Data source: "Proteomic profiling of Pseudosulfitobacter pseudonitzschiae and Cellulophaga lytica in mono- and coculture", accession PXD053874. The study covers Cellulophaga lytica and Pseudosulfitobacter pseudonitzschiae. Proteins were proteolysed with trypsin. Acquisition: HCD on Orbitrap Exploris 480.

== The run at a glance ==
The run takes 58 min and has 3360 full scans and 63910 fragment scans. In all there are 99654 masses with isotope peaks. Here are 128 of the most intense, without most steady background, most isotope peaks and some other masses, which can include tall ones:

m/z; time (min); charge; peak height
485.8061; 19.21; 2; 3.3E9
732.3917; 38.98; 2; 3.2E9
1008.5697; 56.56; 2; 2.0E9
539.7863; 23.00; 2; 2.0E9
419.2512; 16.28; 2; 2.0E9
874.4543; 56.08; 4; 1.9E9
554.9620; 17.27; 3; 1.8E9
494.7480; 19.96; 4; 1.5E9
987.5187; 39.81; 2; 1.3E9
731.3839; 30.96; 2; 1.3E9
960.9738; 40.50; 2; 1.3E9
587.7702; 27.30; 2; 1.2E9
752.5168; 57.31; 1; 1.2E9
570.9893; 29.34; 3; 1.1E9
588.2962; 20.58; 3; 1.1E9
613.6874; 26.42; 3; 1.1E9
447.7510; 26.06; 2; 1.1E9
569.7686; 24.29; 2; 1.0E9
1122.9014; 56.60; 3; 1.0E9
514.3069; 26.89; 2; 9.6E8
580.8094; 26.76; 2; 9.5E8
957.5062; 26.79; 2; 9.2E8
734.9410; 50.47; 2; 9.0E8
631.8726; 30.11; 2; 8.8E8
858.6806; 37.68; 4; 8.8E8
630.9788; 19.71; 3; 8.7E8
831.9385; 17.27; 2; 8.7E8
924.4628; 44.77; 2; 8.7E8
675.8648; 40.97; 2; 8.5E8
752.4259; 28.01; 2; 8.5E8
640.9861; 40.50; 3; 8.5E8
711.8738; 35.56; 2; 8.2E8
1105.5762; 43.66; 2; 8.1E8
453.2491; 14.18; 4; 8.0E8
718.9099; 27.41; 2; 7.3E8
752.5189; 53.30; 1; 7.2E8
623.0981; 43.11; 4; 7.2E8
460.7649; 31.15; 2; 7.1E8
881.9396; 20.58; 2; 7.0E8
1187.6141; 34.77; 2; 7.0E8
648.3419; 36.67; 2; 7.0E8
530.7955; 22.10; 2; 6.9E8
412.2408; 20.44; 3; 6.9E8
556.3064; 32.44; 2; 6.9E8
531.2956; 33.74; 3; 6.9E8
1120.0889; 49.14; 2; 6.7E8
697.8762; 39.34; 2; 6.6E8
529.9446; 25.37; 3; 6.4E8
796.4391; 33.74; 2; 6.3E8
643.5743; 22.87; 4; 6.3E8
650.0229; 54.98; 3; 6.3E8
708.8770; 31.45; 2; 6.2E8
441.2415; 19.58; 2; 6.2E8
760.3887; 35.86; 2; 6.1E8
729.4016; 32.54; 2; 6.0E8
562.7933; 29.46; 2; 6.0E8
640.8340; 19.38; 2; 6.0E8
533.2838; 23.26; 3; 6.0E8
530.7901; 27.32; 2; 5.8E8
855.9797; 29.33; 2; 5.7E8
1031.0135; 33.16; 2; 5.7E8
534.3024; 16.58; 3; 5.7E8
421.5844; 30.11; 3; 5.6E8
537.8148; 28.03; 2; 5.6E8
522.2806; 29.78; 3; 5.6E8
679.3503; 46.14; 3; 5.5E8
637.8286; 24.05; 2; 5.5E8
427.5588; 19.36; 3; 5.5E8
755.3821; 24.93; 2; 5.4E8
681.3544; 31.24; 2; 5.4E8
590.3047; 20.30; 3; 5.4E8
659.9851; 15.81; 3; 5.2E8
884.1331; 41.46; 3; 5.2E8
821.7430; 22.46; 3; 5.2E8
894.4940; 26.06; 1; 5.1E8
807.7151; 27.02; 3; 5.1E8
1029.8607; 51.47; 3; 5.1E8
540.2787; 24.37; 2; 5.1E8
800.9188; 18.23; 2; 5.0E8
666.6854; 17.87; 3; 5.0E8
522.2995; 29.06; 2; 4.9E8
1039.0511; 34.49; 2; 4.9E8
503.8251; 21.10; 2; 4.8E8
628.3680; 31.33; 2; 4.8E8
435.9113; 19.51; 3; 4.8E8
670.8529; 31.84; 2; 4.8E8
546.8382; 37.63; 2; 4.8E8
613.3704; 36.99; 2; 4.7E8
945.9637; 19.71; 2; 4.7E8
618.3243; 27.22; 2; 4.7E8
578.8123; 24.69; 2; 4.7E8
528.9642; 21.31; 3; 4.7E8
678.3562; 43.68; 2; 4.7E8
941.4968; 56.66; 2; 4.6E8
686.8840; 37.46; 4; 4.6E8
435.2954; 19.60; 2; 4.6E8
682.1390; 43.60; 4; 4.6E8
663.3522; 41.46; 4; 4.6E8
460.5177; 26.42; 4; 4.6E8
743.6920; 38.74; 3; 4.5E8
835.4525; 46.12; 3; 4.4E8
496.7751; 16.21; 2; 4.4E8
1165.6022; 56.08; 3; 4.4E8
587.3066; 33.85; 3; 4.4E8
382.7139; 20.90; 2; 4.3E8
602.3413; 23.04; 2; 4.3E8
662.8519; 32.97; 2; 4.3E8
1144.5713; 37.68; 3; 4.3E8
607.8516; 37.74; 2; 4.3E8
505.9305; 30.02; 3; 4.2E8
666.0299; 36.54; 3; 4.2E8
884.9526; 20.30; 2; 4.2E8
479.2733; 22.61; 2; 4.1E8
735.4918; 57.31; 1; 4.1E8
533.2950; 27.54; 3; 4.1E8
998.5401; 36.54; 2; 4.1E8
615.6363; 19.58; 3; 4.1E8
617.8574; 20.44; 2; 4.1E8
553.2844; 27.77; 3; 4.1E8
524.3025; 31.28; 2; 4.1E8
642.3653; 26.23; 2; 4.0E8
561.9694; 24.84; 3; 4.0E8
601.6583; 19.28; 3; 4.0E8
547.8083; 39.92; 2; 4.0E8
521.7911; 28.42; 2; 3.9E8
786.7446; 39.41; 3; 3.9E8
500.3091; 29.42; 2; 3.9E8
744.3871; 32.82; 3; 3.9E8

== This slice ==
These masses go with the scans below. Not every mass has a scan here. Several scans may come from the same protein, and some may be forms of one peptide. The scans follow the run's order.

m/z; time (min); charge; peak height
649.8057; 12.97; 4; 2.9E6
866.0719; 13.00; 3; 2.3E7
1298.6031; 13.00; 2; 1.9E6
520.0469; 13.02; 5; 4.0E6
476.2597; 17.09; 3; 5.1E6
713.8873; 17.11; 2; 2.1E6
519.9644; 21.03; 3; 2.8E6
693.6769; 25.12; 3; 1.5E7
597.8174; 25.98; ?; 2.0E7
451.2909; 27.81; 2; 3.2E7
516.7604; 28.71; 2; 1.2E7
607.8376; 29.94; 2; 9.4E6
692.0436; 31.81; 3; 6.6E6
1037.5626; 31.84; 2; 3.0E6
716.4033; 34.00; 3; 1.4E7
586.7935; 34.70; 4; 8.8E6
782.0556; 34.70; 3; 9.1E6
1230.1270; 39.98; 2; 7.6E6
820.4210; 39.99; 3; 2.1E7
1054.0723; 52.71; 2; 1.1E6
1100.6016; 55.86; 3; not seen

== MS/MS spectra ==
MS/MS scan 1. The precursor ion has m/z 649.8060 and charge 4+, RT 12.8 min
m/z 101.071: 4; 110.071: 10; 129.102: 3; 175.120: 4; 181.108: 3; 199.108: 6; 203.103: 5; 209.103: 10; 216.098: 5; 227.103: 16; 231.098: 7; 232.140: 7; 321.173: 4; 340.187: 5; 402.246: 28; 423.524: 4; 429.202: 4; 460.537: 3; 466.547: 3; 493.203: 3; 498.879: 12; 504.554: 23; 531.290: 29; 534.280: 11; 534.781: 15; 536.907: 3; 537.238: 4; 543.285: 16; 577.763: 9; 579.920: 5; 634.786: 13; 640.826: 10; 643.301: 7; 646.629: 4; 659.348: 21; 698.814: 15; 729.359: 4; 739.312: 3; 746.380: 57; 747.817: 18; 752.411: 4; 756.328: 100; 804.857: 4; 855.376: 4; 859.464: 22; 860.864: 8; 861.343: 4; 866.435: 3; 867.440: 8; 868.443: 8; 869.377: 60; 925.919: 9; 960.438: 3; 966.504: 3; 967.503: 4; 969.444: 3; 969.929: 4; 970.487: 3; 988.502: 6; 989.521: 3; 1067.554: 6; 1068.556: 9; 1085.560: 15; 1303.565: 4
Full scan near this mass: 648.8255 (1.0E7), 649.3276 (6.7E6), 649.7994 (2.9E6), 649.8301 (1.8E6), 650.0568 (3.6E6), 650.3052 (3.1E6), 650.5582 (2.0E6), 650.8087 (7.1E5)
Top hit: HAEKDRSNSENQDPELSQEGLGR
P(correct): 0.99
Protein: Phosphoglycerate mutase (Celly_2650, F0R9X2)
Interpreted peaks: y1 = 175.120, y2 = 232.140, y4 = 402.246, y5 = 531.290, y6 = 659.348, y7 = 746.380, y8 = 859.464, y9 = 988.502, y10 = 1085.560, y10(2+) = 543.285, b2 = 209.103, b10(2+) = 577.763, b11(2+) = 634.786, b11(3+) = 423.524, b12(2+) = 698.814, b13(2+) = 756.328, b13(3+) = 504.554, b14(2+) = 804.857, b14(3+) = 536.907, b15(2+) = 869.377, b15(3+) = 579.920, b16(2+) = 925.919, b17(3+) = 646.629, y6-H2O(2+) = 321.173, y7-NH3 = 729.359, y10-H2O = 1067.554, y10-H2O(2+) = 534.280, b13-NH3(2+) = 747.817, b15-NH3(2+) = 860.864, b17-H2O(2+) = 960.438, a2 = 181.108, internal PE-CO = 199.108, internal SQ = 216.098, internal PE = 227.103, internal PEL = 340.187, Q immonium = 101.071, H immonium = 110.071, b14(3+) iso1 = 537.238

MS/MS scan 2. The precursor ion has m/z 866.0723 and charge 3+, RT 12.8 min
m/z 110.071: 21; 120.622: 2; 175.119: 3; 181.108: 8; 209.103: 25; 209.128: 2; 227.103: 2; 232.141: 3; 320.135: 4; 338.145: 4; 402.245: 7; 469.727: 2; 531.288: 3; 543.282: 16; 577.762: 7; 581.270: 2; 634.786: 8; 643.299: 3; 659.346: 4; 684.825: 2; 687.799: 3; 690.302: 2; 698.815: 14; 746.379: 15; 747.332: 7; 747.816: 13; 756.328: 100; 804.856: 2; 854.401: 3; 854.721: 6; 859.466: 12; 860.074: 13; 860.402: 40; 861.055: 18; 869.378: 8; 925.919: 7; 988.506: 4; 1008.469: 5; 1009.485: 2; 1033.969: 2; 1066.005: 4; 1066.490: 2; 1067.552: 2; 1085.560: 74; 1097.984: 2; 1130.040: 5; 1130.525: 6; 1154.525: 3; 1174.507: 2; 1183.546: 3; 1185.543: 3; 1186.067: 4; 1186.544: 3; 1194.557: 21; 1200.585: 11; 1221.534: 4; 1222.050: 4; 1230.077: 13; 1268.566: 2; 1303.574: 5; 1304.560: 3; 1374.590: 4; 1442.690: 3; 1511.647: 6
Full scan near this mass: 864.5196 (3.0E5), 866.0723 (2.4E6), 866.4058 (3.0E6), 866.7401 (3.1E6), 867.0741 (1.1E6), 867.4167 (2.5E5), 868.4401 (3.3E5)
The same neutral mass as scan 1, in a different charge state and at about the same time. Recurring here: scan 1's y4, y5, y6, y7, y8, y9, y10 and y10(2+).
Top hit: HAEKDRSNSENQDPELSQEGLGR
P(correct): 0.99
Protein: Phosphoglycerate mutase (Celly_2650, F0R9X2)
Interpreted peaks: y1 = 175.119, y2 = 232.141, y4 = 402.245, y5 = 531.288, y6 = 659.346, y7 = 746.379, y8 = 859.466, y9 = 988.506, y10 = 1085.560, y10(2+) = 543.282, y11 = 1200.585, y13 = 1442.690, y18(2+) = 1008.469, y20(2+) = 1130.040, y21(2+) = 1194.557, y22(2+) = 1230.077, b2 = 209.103, b3 = 338.145, b5 = 581.270, b8(2+) = 469.727, b10 = 1154.525, b10(2+) = 577.762, b11 = 1268.566, b11(2+) = 634.786, b12(2+) = 698.815, b13 = 1511.647, b13(2+) = 756.328, b14(2+) = 804.856, b15(2+) = 869.378, b16(2+) = 925.919, b19(2+) = 1097.984, y10-H2O = 1067.552, y21-H2O(2+) = 1185.543, b3-H2O = 320.135, b12-NH3(2+) = 690.302, b13-H2O(2+) = 747.332, b13-NH3(2+) = 747.816, a2 = 181.108, prec-H2O(3+) = 860.074, prec-NH3(3+) = 860.402, internal PE = 227.103, H immonium = 110.071

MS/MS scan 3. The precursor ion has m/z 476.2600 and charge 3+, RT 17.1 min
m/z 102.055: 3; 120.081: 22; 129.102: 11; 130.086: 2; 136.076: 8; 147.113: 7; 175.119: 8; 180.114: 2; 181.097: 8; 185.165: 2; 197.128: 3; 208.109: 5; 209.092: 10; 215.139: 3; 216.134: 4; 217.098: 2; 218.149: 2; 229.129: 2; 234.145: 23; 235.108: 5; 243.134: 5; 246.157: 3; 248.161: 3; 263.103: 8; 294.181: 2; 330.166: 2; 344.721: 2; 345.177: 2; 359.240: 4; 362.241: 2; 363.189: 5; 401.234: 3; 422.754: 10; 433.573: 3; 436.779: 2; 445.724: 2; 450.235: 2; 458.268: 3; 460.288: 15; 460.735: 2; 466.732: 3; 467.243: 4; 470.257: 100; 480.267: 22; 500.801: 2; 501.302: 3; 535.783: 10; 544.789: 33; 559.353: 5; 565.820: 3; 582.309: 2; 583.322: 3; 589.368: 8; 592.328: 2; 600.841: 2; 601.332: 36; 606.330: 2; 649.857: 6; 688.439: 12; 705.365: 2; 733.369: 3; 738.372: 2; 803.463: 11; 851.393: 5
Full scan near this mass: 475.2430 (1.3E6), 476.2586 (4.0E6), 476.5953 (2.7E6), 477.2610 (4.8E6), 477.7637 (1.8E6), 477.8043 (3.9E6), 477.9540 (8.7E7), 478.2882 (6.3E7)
Top hit: QPIEDREVTIAR
P(correct): 0.99
Protein: Mg chelatase, subunit ChlI (Celly_3015, F0RCV0)
Interpreted peaks: y1 = 175.119, y2 = 246.157, y3 = 359.240, y4 = 460.288, y5 = 559.353, y7(2+) = 422.754, y8(2+) = 480.267, y9(2+) = 544.789, y10(2+) = 601.332, y11(2+) = 649.857, y11(3+) = 433.573, y2-NH3 = 229.129, y9-H2O(2+) = 535.783, y10-H2O(2+) = 592.328, b2-H2O = 208.109, b2-NH3 = 209.092, b4-H2O = 450.235, b7-NH3 = 851.393, b10-H2O(2+) = 582.309, prec-H2O(3+) = 470.257, internal TI-H2O = 197.128, internal TI = 215.139, internal IE = 243.134, internal EVT = 330.166, E immonium = 102.055

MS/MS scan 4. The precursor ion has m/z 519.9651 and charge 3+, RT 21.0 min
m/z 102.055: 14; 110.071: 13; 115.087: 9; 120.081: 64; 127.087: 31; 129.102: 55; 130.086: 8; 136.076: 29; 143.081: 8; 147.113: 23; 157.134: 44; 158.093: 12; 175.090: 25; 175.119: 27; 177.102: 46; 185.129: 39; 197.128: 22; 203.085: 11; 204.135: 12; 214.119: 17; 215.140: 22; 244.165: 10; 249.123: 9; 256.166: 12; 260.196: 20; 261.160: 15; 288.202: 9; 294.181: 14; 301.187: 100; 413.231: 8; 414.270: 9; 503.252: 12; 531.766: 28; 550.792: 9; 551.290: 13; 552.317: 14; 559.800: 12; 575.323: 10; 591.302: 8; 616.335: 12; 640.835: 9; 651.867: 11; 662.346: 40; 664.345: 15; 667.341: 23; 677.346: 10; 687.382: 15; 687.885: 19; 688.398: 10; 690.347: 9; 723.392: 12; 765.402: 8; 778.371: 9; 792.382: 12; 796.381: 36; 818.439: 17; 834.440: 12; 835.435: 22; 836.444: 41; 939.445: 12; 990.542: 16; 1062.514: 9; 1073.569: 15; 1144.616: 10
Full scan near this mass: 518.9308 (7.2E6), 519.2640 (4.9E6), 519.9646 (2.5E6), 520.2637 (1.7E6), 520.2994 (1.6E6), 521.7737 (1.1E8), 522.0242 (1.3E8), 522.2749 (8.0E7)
Top hit: IAAALQNNGYKIPGK
P(correct): 0.99
Protein: Mg chelatase, subunit ChlI (Celly_3015, F0RCV0)
Interpreted peaks: y1 = 147.113, y2 = 204.135, y3 = 301.187, y4 = 414.270, y9 = 990.542, y10(2+) = 559.800, y11(2+) = 616.335, y12(2+) = 651.867, y13(2+) = 687.382, b2 = 185.129, b3 = 256.166, b11 = 1144.616, y1-H2O = 129.102, y1-NH3 = 130.086, y6-NH3 = 688.398, y10-NH3(2+) = 551.290, b9-H2O = 835.435, a2 = 157.134, internal AAA = 214.119, Y immonium = 136.076, y13(2+) iso1 = 687.885

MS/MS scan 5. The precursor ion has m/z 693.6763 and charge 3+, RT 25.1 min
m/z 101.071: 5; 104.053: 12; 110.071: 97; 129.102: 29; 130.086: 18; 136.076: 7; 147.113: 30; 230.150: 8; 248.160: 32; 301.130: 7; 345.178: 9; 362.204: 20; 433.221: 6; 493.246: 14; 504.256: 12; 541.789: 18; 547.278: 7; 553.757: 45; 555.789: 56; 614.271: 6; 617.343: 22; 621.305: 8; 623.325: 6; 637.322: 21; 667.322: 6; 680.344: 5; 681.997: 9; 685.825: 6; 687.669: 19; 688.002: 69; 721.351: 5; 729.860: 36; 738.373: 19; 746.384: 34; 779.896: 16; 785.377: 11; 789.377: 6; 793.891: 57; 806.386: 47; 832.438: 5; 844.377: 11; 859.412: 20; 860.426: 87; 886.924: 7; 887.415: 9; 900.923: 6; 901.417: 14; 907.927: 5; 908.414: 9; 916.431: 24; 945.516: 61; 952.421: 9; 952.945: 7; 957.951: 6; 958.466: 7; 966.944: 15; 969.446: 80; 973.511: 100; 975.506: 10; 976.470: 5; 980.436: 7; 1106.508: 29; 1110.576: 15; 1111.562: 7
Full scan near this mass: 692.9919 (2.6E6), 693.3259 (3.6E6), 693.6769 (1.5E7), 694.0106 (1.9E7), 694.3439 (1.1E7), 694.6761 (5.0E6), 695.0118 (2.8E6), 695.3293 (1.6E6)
Top hit: RFEALENIHYNAQMNTK
P(correct): 0.99
Protein: Mg chelatase, subunit ChlI (Celly_3015, F0RCV0)
Interpreted peaks: y1 = 147.113, y2 = 248.160, y3 = 362.204, y4 = 493.246, y5 = 621.305, y7 = 806.386, y8 = 969.446, y9 = 1106.508, y9(2+) = 553.757, y11(2+) = 667.322, b3 = 433.221, b4 = 504.256, b5 = 617.343, b6 = 746.384, b7 = 860.426, b8 = 973.511, b9 = 1110.576, b9(2+) = 555.789, b10(2+) = 637.322, b12(2+) = 729.860, b13(2+) = 793.891, b14(2+) = 859.412, b15(2+) = 916.431, y1-H2O = 129.102, y1-NH3 = 130.086, y2-H2O = 230.150, y3-NH3 = 345.178, y8-NH3 = 952.421, y16-H2O(2+) = 952.945, b9-NH3(2+) = 547.278, b11-NH3(2+) = 685.825, b12-NH3(2+) = 721.351, b13-NH3(2+) = 785.377, b15-NH3(2+) = 907.927, b16-H2O(2+) = 957.951, a7 = 832.438, a8 = 945.516, prec-H2O(3+) = 687.669, prec-NH3(3+) = 688.002, internal HY = 301.130, Q immonium = 101.071, M immonium = 104.053, H immonium = 110.071, Y immonium = 136.076

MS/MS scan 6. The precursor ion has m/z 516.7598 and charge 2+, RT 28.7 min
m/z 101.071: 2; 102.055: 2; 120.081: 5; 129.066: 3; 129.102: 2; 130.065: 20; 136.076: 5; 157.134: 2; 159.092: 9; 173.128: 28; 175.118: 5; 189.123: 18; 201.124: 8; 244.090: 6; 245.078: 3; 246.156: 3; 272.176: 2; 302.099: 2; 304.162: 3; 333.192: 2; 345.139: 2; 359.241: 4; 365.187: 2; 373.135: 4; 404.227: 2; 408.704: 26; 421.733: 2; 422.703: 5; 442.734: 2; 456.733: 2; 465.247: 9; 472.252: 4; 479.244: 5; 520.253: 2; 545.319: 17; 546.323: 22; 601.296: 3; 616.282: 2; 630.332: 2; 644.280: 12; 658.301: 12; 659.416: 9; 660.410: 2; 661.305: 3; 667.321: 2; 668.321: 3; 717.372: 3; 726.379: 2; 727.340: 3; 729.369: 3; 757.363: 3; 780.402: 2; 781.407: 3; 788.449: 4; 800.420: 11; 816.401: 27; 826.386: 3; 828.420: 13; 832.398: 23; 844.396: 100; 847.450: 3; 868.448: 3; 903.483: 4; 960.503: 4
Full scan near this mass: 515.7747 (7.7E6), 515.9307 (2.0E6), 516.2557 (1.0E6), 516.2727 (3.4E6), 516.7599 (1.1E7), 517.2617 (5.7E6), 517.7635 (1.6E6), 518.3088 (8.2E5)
Top hit: SLDREGWLG
P(correct): 0.99
Protein: Mg chelatase, subunit ChlI (Celly_3015, F0RCV0)
Interpreted peaks: y2 = 189.123, y6 = 717.372, y7 = 832.398, b2 = 201.124, b4 = 472.252, b5 = 601.296, b7 = 844.396, b7(2+) = 422.703, b8(2+) = 479.244, b7-H2O = 826.386, a2 = 173.128, a7 = 816.401, E immonium = 102.055, W immonium = 159.092

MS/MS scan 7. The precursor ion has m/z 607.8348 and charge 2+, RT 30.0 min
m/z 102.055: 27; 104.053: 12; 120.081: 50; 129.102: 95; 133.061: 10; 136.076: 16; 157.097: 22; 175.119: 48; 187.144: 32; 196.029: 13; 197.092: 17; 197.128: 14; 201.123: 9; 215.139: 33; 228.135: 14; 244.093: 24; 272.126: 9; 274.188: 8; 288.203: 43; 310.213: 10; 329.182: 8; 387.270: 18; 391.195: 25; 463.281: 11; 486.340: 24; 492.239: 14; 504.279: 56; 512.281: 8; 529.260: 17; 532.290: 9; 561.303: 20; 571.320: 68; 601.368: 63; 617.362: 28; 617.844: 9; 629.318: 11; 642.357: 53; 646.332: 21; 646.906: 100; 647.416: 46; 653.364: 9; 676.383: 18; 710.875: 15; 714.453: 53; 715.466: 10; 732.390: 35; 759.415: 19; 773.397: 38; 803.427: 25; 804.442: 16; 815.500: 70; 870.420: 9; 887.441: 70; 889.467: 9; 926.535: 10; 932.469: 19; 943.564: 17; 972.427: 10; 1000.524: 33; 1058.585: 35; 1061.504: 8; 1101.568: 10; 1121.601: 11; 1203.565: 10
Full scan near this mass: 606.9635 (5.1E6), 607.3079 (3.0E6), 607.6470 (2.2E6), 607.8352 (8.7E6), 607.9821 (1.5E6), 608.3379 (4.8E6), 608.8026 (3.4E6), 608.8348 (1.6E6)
Top hit: ITINMAPADLR
P(correct): 0.99
Protein: Mg chelatase, subunit ChlI (Celly_3015, F0RCV0)
Interpreted peaks: y1 = 175.119, y2 = 288.203, y5 = 571.320, y6 = 642.357, y7 = 773.397, y8 = 887.441, y9 = 1000.524, y10 = 1101.568, b2 = 215.139, y8-NH3 = 870.420, b2-H2O = 197.128, b3-H2O = 310.213, a2 = 187.144, internal TIN = 329.182, M immonium = 104.053

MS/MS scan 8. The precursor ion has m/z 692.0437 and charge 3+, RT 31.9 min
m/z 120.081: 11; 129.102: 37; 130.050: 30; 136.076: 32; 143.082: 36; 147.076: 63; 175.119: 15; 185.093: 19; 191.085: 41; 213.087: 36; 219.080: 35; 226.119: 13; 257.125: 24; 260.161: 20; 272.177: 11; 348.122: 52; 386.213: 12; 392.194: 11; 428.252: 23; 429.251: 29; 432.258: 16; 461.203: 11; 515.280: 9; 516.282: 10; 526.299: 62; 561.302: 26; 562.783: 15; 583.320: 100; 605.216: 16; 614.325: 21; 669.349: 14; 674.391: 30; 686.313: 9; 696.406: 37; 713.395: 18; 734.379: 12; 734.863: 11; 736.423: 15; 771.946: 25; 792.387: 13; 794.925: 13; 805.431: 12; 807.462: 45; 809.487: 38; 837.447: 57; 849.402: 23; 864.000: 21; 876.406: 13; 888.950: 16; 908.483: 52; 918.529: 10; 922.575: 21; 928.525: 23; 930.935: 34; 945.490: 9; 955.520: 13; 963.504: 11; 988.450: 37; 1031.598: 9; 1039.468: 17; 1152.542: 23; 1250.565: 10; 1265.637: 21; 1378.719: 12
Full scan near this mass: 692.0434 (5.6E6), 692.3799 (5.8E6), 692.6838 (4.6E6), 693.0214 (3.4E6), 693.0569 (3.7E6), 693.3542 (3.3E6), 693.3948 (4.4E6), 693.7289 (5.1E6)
Top hit: SMEIAAAGGHNIILIGPPGAGK
P(correct): 0.99
Protein: Mg chelatase, subunit ChlI (Celly_3015, F0RCV0)
Interpreted peaks: y5 = 429.251, y6 = 526.299, y7 = 583.320, y8 = 696.406, y9 = 809.487, y10 = 922.575, y16(2+) = 736.423, y17(2+) = 771.946, y18(2+) = 807.462, y19(2+) = 864.000, y20(2+) = 928.525, b2 = 219.080, b3 = 348.122, b4 = 461.203, b11 = 1039.468, b12 = 1152.542, b13 = 1265.637, b14 = 1378.719, y1-H2O = 129.102, a2 = 191.085, internal AA = 143.082, internal PGA = 226.119, internal AAGG = 257.125

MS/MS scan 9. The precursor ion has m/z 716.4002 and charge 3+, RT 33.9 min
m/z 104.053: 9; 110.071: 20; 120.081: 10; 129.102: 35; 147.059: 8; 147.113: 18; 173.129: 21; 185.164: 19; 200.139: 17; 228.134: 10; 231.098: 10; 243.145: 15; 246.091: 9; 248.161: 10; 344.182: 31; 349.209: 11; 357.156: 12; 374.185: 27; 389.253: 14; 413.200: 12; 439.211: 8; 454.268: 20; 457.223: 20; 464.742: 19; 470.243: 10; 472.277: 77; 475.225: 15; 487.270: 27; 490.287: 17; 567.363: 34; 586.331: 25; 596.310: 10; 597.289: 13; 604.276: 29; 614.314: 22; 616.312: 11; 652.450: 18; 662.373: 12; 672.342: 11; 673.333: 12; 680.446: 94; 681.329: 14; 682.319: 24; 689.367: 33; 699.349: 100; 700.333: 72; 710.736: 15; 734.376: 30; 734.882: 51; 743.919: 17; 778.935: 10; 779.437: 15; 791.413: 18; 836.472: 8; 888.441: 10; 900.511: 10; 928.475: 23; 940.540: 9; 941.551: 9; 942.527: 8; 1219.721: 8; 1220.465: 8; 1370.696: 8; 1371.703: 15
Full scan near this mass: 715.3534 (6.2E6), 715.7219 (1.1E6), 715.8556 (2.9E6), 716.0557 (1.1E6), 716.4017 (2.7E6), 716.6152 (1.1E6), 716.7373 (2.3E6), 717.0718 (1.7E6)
Top hit: RLPSILPPMTLHEALETTK
P(correct): 0.99
Protein: Mg chelatase, subunit ChlI (Celly_3015, F0RCV0)
Interpreted peaks: y1 = 147.113, y2 = 248.161, y3 = 349.209, y6 = 662.373, y7 = 791.413, y8 = 928.475, y8(2+) = 464.742, y12 = 1370.696, y13(2+) = 734.376, b5 = 567.363, b6 = 680.446, b7(2+) = 389.253, b11 = 1219.721, b14(2+) = 778.935, y1-H2O = 129.102, a6 = 652.450, internal LET = 344.182, M immonium = 104.053, H immonium = 110.071, y13(2+) iso1 = 734.882, b14(2+) iso1 = 779.437

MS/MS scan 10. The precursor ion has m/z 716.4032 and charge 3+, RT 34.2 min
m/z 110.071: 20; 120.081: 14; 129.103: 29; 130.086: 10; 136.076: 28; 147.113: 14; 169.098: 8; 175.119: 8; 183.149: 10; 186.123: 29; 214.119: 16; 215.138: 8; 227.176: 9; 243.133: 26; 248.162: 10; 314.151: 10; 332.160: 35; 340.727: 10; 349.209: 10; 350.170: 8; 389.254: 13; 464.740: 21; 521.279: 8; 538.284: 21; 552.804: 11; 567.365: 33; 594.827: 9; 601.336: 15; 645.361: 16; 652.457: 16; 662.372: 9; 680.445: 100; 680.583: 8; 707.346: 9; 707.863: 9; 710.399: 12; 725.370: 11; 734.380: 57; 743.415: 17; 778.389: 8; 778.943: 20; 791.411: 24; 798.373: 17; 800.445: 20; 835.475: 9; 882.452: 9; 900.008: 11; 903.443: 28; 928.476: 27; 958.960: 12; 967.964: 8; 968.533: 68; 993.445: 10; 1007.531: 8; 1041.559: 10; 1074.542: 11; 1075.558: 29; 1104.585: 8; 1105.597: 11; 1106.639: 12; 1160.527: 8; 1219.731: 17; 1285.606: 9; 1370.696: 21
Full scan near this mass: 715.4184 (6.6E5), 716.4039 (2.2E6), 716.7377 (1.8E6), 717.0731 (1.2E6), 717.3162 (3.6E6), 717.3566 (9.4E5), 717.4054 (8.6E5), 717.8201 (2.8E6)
Same precursor as scan 9 and at about the same time. The peaks in common include scan 9's y2, y3, y6, y7, y8, y8(2+), y12 and y13(2+).
Top hit: RLPSILPPMTLHEALETTK
P(correct): 0.99
Protein: Mg chelatase, subunit ChlI (Celly_3015, F0RCV0)
Interpreted peaks: y1 = 147.113, y2 = 248.162, y3 = 349.209, y6 = 662.372, y7 = 791.411, y8 = 928.476, y8(2+) = 464.740, y9 = 1041.559, y9(2+) = 521.279, y12 = 1370.696, y13(2+) = 734.380, b5 = 567.365, b6 = 680.445, b6(2+) = 340.727, b7(2+) = 389.254, b10 = 1106.639, b11 = 1219.731, b13(2+) = 743.415, b14(2+) = 778.943, b15(2+) = 835.475, b16(2+) = 900.008, y1-H2O = 129.103, y1-NH3 = 130.086, y13-H2O(2+) = 725.370, y16-NH3(2+) = 882.452, b3-H2O(2+) = 175.119, prec-H2O(3+) = 710.399, internal TL = 215.138, internal IL = 227.176, internal LE = 243.133, H immonium = 110.071

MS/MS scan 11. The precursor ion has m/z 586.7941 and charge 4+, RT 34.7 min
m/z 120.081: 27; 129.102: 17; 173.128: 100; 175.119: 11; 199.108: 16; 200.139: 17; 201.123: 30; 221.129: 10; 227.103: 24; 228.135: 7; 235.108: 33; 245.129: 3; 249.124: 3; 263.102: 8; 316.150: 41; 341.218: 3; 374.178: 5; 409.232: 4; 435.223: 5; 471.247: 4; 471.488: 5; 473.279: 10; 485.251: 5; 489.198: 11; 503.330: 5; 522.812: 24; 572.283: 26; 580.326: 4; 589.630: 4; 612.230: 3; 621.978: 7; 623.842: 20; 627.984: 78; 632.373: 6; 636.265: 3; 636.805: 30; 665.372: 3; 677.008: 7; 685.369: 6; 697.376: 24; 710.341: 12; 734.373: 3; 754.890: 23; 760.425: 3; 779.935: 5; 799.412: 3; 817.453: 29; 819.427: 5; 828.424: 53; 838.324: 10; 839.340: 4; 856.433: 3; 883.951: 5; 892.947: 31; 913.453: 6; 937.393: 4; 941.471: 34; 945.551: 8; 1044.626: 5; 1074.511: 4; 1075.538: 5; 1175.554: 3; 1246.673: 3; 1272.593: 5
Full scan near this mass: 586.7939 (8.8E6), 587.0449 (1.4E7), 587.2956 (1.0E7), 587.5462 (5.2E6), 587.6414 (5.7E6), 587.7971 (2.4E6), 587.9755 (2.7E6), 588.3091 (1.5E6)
Top hit: SLDFPEFDFSDVKGQESIKR
P(correct): 0.99
Protein: Mg chelatase, subunit ChlI (Celly_3015, F0RCV0)
Interpreted peaks: y1 = 175.119, y4 = 503.330, y5 = 632.373, y6 = 760.425, y7 = 817.453, y7(2+) = 409.232, y8 = 945.551, y8(2+) = 473.279, y9 = 1044.626, y9(2+) = 522.812, y10(2+) = 580.326, y11 = 1246.673, y11(2+) = 623.842, y12(2+) = 697.376, y13(2+) = 754.890, y14(2+) = 828.424, y15(2+) = 892.947, y16(2+) = 941.471, y16(3+) = 627.984, y17(3+) = 677.008, b2 = 201.123, b3 = 316.150, y3-NH3(2+) = 200.139, y14-H2O(2+) = 819.427, a2 = 173.128, internal PE-CO = 199.108, internal PE = 227.103, internal FS = 235.108, internal FP = 245.129, internal DF = 263.102, internal DFPE = 489.198, internal PEFDF = 636.265, F immonium = 120.081

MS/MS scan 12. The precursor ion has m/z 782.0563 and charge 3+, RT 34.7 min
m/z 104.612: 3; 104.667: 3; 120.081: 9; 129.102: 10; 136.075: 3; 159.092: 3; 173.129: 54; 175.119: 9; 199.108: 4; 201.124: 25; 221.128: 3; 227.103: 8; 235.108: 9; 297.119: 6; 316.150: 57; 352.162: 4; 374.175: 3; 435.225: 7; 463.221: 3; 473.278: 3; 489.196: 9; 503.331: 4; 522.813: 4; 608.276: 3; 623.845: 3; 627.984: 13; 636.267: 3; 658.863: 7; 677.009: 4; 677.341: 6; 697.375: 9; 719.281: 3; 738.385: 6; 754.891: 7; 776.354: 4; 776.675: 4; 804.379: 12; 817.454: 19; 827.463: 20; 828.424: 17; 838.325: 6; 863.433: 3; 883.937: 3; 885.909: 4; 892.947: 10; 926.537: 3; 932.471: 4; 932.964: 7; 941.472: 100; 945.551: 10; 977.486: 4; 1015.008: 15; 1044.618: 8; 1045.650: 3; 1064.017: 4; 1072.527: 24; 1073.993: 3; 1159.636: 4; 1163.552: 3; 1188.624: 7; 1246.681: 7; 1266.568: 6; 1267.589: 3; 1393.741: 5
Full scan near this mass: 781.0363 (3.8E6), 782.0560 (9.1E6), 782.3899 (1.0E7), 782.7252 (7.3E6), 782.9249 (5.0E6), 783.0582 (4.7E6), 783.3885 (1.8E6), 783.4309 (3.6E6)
The same neutral mass as scan 11, at another charge and at about the same time. Shared peaks include scan 11's y11, y11(2+), y12(2+), y13(2+), y14(2+), y15(2+), y16(2+) and y17(3+).
Top hit: SLDFPEFDFSDVKGQESIKR
P(correct): 0.99
Protein: Mg chelatase, subunit ChlI (Celly_3015, F0RCV0)
Interpreted peaks: y1 = 175.119, y4 = 503.331, y7 = 817.454, y8 = 945.551, y8(2+) = 473.278, y9 = 1044.618, y9(2+) = 522.813, y10 = 1159.636, y11 = 1246.681, y11(2+) = 623.845, y12 = 1393.741, y12(2+) = 697.375, y13(2+) = 754.891, y14(2+) = 828.424, y15(2+) = 892.947, y16(2+) = 941.472, y17(2+) = 1015.008, y17(3+) = 677.009, y18(2+) = 1072.527, b2 = 201.124, b3 = 316.150, b4 = 463.221, y15-H2O(2+) = 883.937, y16-H2O(2+) = 932.471, y16-NH3(2+) = 932.964, y18-NH3(2+) = 1064.017, a2 = 173.129, a4 = 435.225, internal PE-CO = 199.108, internal PE = 227.103, internal FS = 235.108, internal FPE = 374.175, internal DFPE = 489.196, internal PEFDF = 636.267, F immonium = 120.081, y17(3+) iso1 = 677.341

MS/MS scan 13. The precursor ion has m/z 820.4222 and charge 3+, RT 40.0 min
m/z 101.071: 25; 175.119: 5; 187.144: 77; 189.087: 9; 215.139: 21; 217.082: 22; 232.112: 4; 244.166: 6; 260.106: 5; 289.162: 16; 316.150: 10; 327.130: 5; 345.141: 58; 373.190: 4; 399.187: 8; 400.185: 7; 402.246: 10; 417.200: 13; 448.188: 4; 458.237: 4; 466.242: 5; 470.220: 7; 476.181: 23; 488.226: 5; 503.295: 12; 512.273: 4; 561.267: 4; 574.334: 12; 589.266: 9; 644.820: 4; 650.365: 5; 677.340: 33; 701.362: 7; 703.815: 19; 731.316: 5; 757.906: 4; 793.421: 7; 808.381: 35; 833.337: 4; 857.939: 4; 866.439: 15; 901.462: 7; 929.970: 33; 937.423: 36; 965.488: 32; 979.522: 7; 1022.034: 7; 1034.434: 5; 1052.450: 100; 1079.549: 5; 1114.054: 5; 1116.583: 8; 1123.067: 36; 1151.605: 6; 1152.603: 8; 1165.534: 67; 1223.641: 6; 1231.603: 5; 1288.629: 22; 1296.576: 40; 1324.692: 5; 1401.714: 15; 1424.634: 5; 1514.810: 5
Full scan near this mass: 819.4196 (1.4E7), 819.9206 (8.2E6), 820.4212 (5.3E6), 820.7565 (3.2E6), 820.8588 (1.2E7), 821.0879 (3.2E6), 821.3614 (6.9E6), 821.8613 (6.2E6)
Top hit: TISDLAGSEAILGDHISEAIQYR
P(correct): 0.99
Protein: Mg chelatase, subunit ChlI (Celly_3015, F0RCV0)
Interpreted peaks: y1 = 175.119, y3 = 466.242, y5 = 650.365, y7 = 866.439, y8 = 979.522, y9 = 1116.583, y10 = 1231.603, y11 = 1288.629, y11(2+) = 644.820, y12 = 1401.714, y12(2+) = 701.362, y13 = 1514.810, y13(2+) = 757.906, y14(2+) = 793.421, y15(2+) = 857.939, y16(2+) = 901.462, y17(2+) = 929.970, y18(2+) = 965.488, y19(2+) = 1022.034, y20(2+) = 1079.549, y21(2+) = 1123.067, b2 = 215.139, b4 = 417.200, y21-H2O(2+) = 1114.054, b4-H2O = 399.187, b5-H2O = 512.273, a2 = 187.144, internal ISD = 316.150, internal AGSE = 345.141, Q immonium = 101.071

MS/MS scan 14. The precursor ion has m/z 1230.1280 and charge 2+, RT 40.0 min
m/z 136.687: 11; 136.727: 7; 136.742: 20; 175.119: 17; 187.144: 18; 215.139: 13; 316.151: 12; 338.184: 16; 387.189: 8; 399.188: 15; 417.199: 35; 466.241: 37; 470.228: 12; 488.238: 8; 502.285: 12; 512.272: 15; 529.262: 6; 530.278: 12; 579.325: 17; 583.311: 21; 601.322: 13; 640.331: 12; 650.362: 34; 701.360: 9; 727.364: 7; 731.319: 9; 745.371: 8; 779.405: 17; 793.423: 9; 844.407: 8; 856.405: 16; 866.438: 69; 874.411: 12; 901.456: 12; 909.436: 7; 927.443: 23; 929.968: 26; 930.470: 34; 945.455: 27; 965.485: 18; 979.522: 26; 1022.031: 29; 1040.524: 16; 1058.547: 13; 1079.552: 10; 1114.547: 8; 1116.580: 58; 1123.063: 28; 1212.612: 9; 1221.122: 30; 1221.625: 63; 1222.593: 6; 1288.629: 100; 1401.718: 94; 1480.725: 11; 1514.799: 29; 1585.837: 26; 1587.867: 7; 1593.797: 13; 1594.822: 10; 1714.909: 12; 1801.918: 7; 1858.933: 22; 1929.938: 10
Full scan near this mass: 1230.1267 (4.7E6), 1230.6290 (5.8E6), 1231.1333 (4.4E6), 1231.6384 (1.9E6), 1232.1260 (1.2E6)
The same neutral mass as scan 13, in a different charge state and at about the same time. Recurring here: that scan's y13, y14(2+), y16(2+), y17(2+), y18(2+), y19(2+), y20(2+) and y21(2+).
Top hit: TISDLAGSEAILGDHISEAIQYR
P(correct): 0.99
Protein: Mg chelatase, subunit ChlI (Celly_3015, F0RCV0)
Interpreted peaks: y1 = 175.119, y2 = 338.184, y3 = 466.241, y4 = 579.325, y5 = 650.362, y6 = 779.405, y7 = 866.438, y8 = 979.522, y9 = 1116.580, y11 = 1288.629, y12 = 1401.718, y12(2+) = 701.360, y13 = 1514.799, y14 = 1585.837, y14(2+) = 793.423, y16 = 1801.918, y16(2+) = 901.456, y17 = 1858.933, y17(2+) = 929.968, y18 = 1929.938, y18(2+) = 965.485, y19(2+) = 1022.031, y20(2+) = 1079.552, y21(2+) = 1123.063, b2 = 215.139, b4 = 417.199, b5 = 530.278, b6 = 601.322, b8 = 745.371, b9 = 874.411, b10 = 945.455, b11 = 1058.547, b15 = 1480.725, b16 = 1593.797, y21-NH3(2+) = 1114.547, b4-H2O = 399.188, b5-H2O = 512.272, b6-H2O = 583.311, b7-H2O = 640.331, b8-H2O = 727.364, b9-H2O = 856.405, b10-H2O = 927.443, b11-H2O = 1040.524, a2 = 187.144, a5 = 502.285, prec-H2O(2+) = 1221.122, prec-NH3(2+) = 1221.625, internal ISD = 316.151, internal SDLA = 387.189, y17(2+) iso1 = 930.470

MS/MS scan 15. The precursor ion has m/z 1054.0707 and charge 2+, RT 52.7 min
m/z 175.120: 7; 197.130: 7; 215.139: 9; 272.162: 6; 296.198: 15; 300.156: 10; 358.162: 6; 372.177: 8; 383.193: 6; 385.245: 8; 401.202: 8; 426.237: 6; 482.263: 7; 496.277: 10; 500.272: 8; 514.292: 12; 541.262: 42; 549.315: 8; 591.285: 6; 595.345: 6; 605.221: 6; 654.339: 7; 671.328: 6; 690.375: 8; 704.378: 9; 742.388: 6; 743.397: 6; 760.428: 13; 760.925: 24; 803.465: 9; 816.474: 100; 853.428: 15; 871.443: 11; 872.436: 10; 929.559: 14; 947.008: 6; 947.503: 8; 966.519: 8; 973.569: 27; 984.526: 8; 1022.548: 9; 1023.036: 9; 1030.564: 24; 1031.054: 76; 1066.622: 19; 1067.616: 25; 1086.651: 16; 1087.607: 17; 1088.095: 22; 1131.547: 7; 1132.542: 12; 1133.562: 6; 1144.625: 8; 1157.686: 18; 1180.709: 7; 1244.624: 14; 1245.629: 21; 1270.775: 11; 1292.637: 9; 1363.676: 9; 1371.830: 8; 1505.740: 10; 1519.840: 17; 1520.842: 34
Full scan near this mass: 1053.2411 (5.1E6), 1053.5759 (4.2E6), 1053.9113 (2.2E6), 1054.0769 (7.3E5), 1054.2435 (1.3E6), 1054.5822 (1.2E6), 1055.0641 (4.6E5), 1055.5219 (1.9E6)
Top hit: EGSAYDLTLALGILSASGQIK
P(correct): 0.90
Protein: Mg chelatase, subunit ChlI (Celly_3015, F0RCV0)
Interpreted peaks: y7 = 690.375, y8 = 803.465, y10 = 973.569, y11 = 1086.651, y12 = 1157.686, y13 = 1270.775, y14 = 1371.830, y5-H2O = 514.292, b6-H2O = 605.221
Probably mixed in: ITVAEVEELLPAGSLDPNEIHIPGIFVQR (3+, m/z 1052.90): y1 = 175.120, b2 = 215.139, b4 = 385.245, y4 = 549.315, y7 = 816.474, b8 = 871.443, y8 = 929.559, b9 = 984.526, y9 = 1066.622, y13 = 1519.840

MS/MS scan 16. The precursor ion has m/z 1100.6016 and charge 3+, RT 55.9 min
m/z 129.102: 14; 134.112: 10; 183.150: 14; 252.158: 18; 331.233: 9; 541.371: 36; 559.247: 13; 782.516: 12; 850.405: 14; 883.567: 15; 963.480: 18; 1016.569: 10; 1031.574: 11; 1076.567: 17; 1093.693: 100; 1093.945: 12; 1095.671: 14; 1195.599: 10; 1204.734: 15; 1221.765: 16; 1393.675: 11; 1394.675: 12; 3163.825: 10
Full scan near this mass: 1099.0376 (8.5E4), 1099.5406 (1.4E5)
Top hit: SDNIEKYLIMGEISLDGSLQPITGALPIAIK
P(correct): 0.90
Protein: Mg chelatase, subunit ChlI (Celly_3015, F0RCV0)
Interpreted peaks: y3 = 331.233, y5 = 541.371, y8 = 782.516, y9 = 883.567, y11 = 1093.693, y12 = 1221.765, b5 = 559.247, b7 = 850.405, b8 = 963.480, b9 = 1076.567, b12 = 1393.675, y1-H2O = 129.102, y12-NH3 = 1204.734, b12 iso1 = 1394.675

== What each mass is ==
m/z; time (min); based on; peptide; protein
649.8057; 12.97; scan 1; HAEKDRSNSENQDPELSQEGLGR; Phosphoglycerate mutase (F0R9X2)
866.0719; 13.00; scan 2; HAEKDRSNSENQDPELSQEGLGR; Phosphoglycerate mutase (F0R9X2)
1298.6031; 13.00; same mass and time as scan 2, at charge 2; HAEKDRSNSENQDPELSQEGLGR; Phosphoglycerate mutase (F0R9X2)
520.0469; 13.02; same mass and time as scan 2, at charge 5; HAEKDRSNSENQDPELSQEGLGR; Phosphoglycerate mutase (F0R9X2)
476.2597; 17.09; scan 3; QPIEDREVTIAR; Mg chelatase, subunit ChlI (F0RCV0)
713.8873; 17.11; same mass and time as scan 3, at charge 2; QPIEDREVTIAR; Mg chelatase, subunit ChlI (F0RCV0)
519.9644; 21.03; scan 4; IAAALQNNGYKIPGK; Mg chelatase, subunit ChlI (F0RCV0)
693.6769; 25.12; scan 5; RFEALENIHYNAQMNTK; Mg chelatase, subunit ChlI (F0RCV0)
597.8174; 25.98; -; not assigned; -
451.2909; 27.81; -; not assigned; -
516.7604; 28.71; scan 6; SLDREGWLG; Mg chelatase, subunit ChlI (F0RCV0)
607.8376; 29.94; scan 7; ITINMAPADLR; Mg chelatase, subunit ChlI (F0RCV0)
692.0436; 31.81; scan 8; SMEIAAAGGHNIILIGPPGAGK; Mg chelatase, subunit ChlI (F0RCV0)
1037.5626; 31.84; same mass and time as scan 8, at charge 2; SMEIAAAGGHNIILIGPPGAGK; Mg chelatase, subunit ChlI (F0RCV0)
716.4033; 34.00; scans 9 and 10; RLPSILPPMTLHEALETTK; Mg chelatase, subunit ChlI (F0RCV0)
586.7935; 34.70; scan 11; SLDFPEFDFSDVKGQESIKR; Mg chelatase, subunit ChlI (F0RCV0)
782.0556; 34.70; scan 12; SLDFPEFDFSDVKGQESIKR; Mg chelatase, subunit ChlI (F0RCV0)
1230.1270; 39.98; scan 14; TISDLAGSEAILGDHISEAIQYR; Mg chelatase, subunit ChlI (F0RCV0)
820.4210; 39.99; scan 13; TISDLAGSEAILGDHISEAIQYR; Mg chelatase, subunit ChlI (F0RCV0)
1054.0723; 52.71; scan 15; EGSAYDLTLALGILSASGQIK; Mg chelatase, subunit ChlI (F0RCV0)
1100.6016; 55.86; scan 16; SDNIEKYLIMGEISLDGSLQPITGALPIAIK; Mg chelatase, subunit ChlI (F0RCV0)

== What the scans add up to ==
- Scans 3, 4, 5, 6, 7, 8, 9, 10, 11, 12, 13, 14, 15 and 16: 11 peptides of Mg chelatase, subunit ChlI (Celly_3015, F0RCV0). These scans cover residues 47-61, 63-73, 75-126, 186-227, 233-251, 320-331, 425-441 and 480-511 of its 511 residues.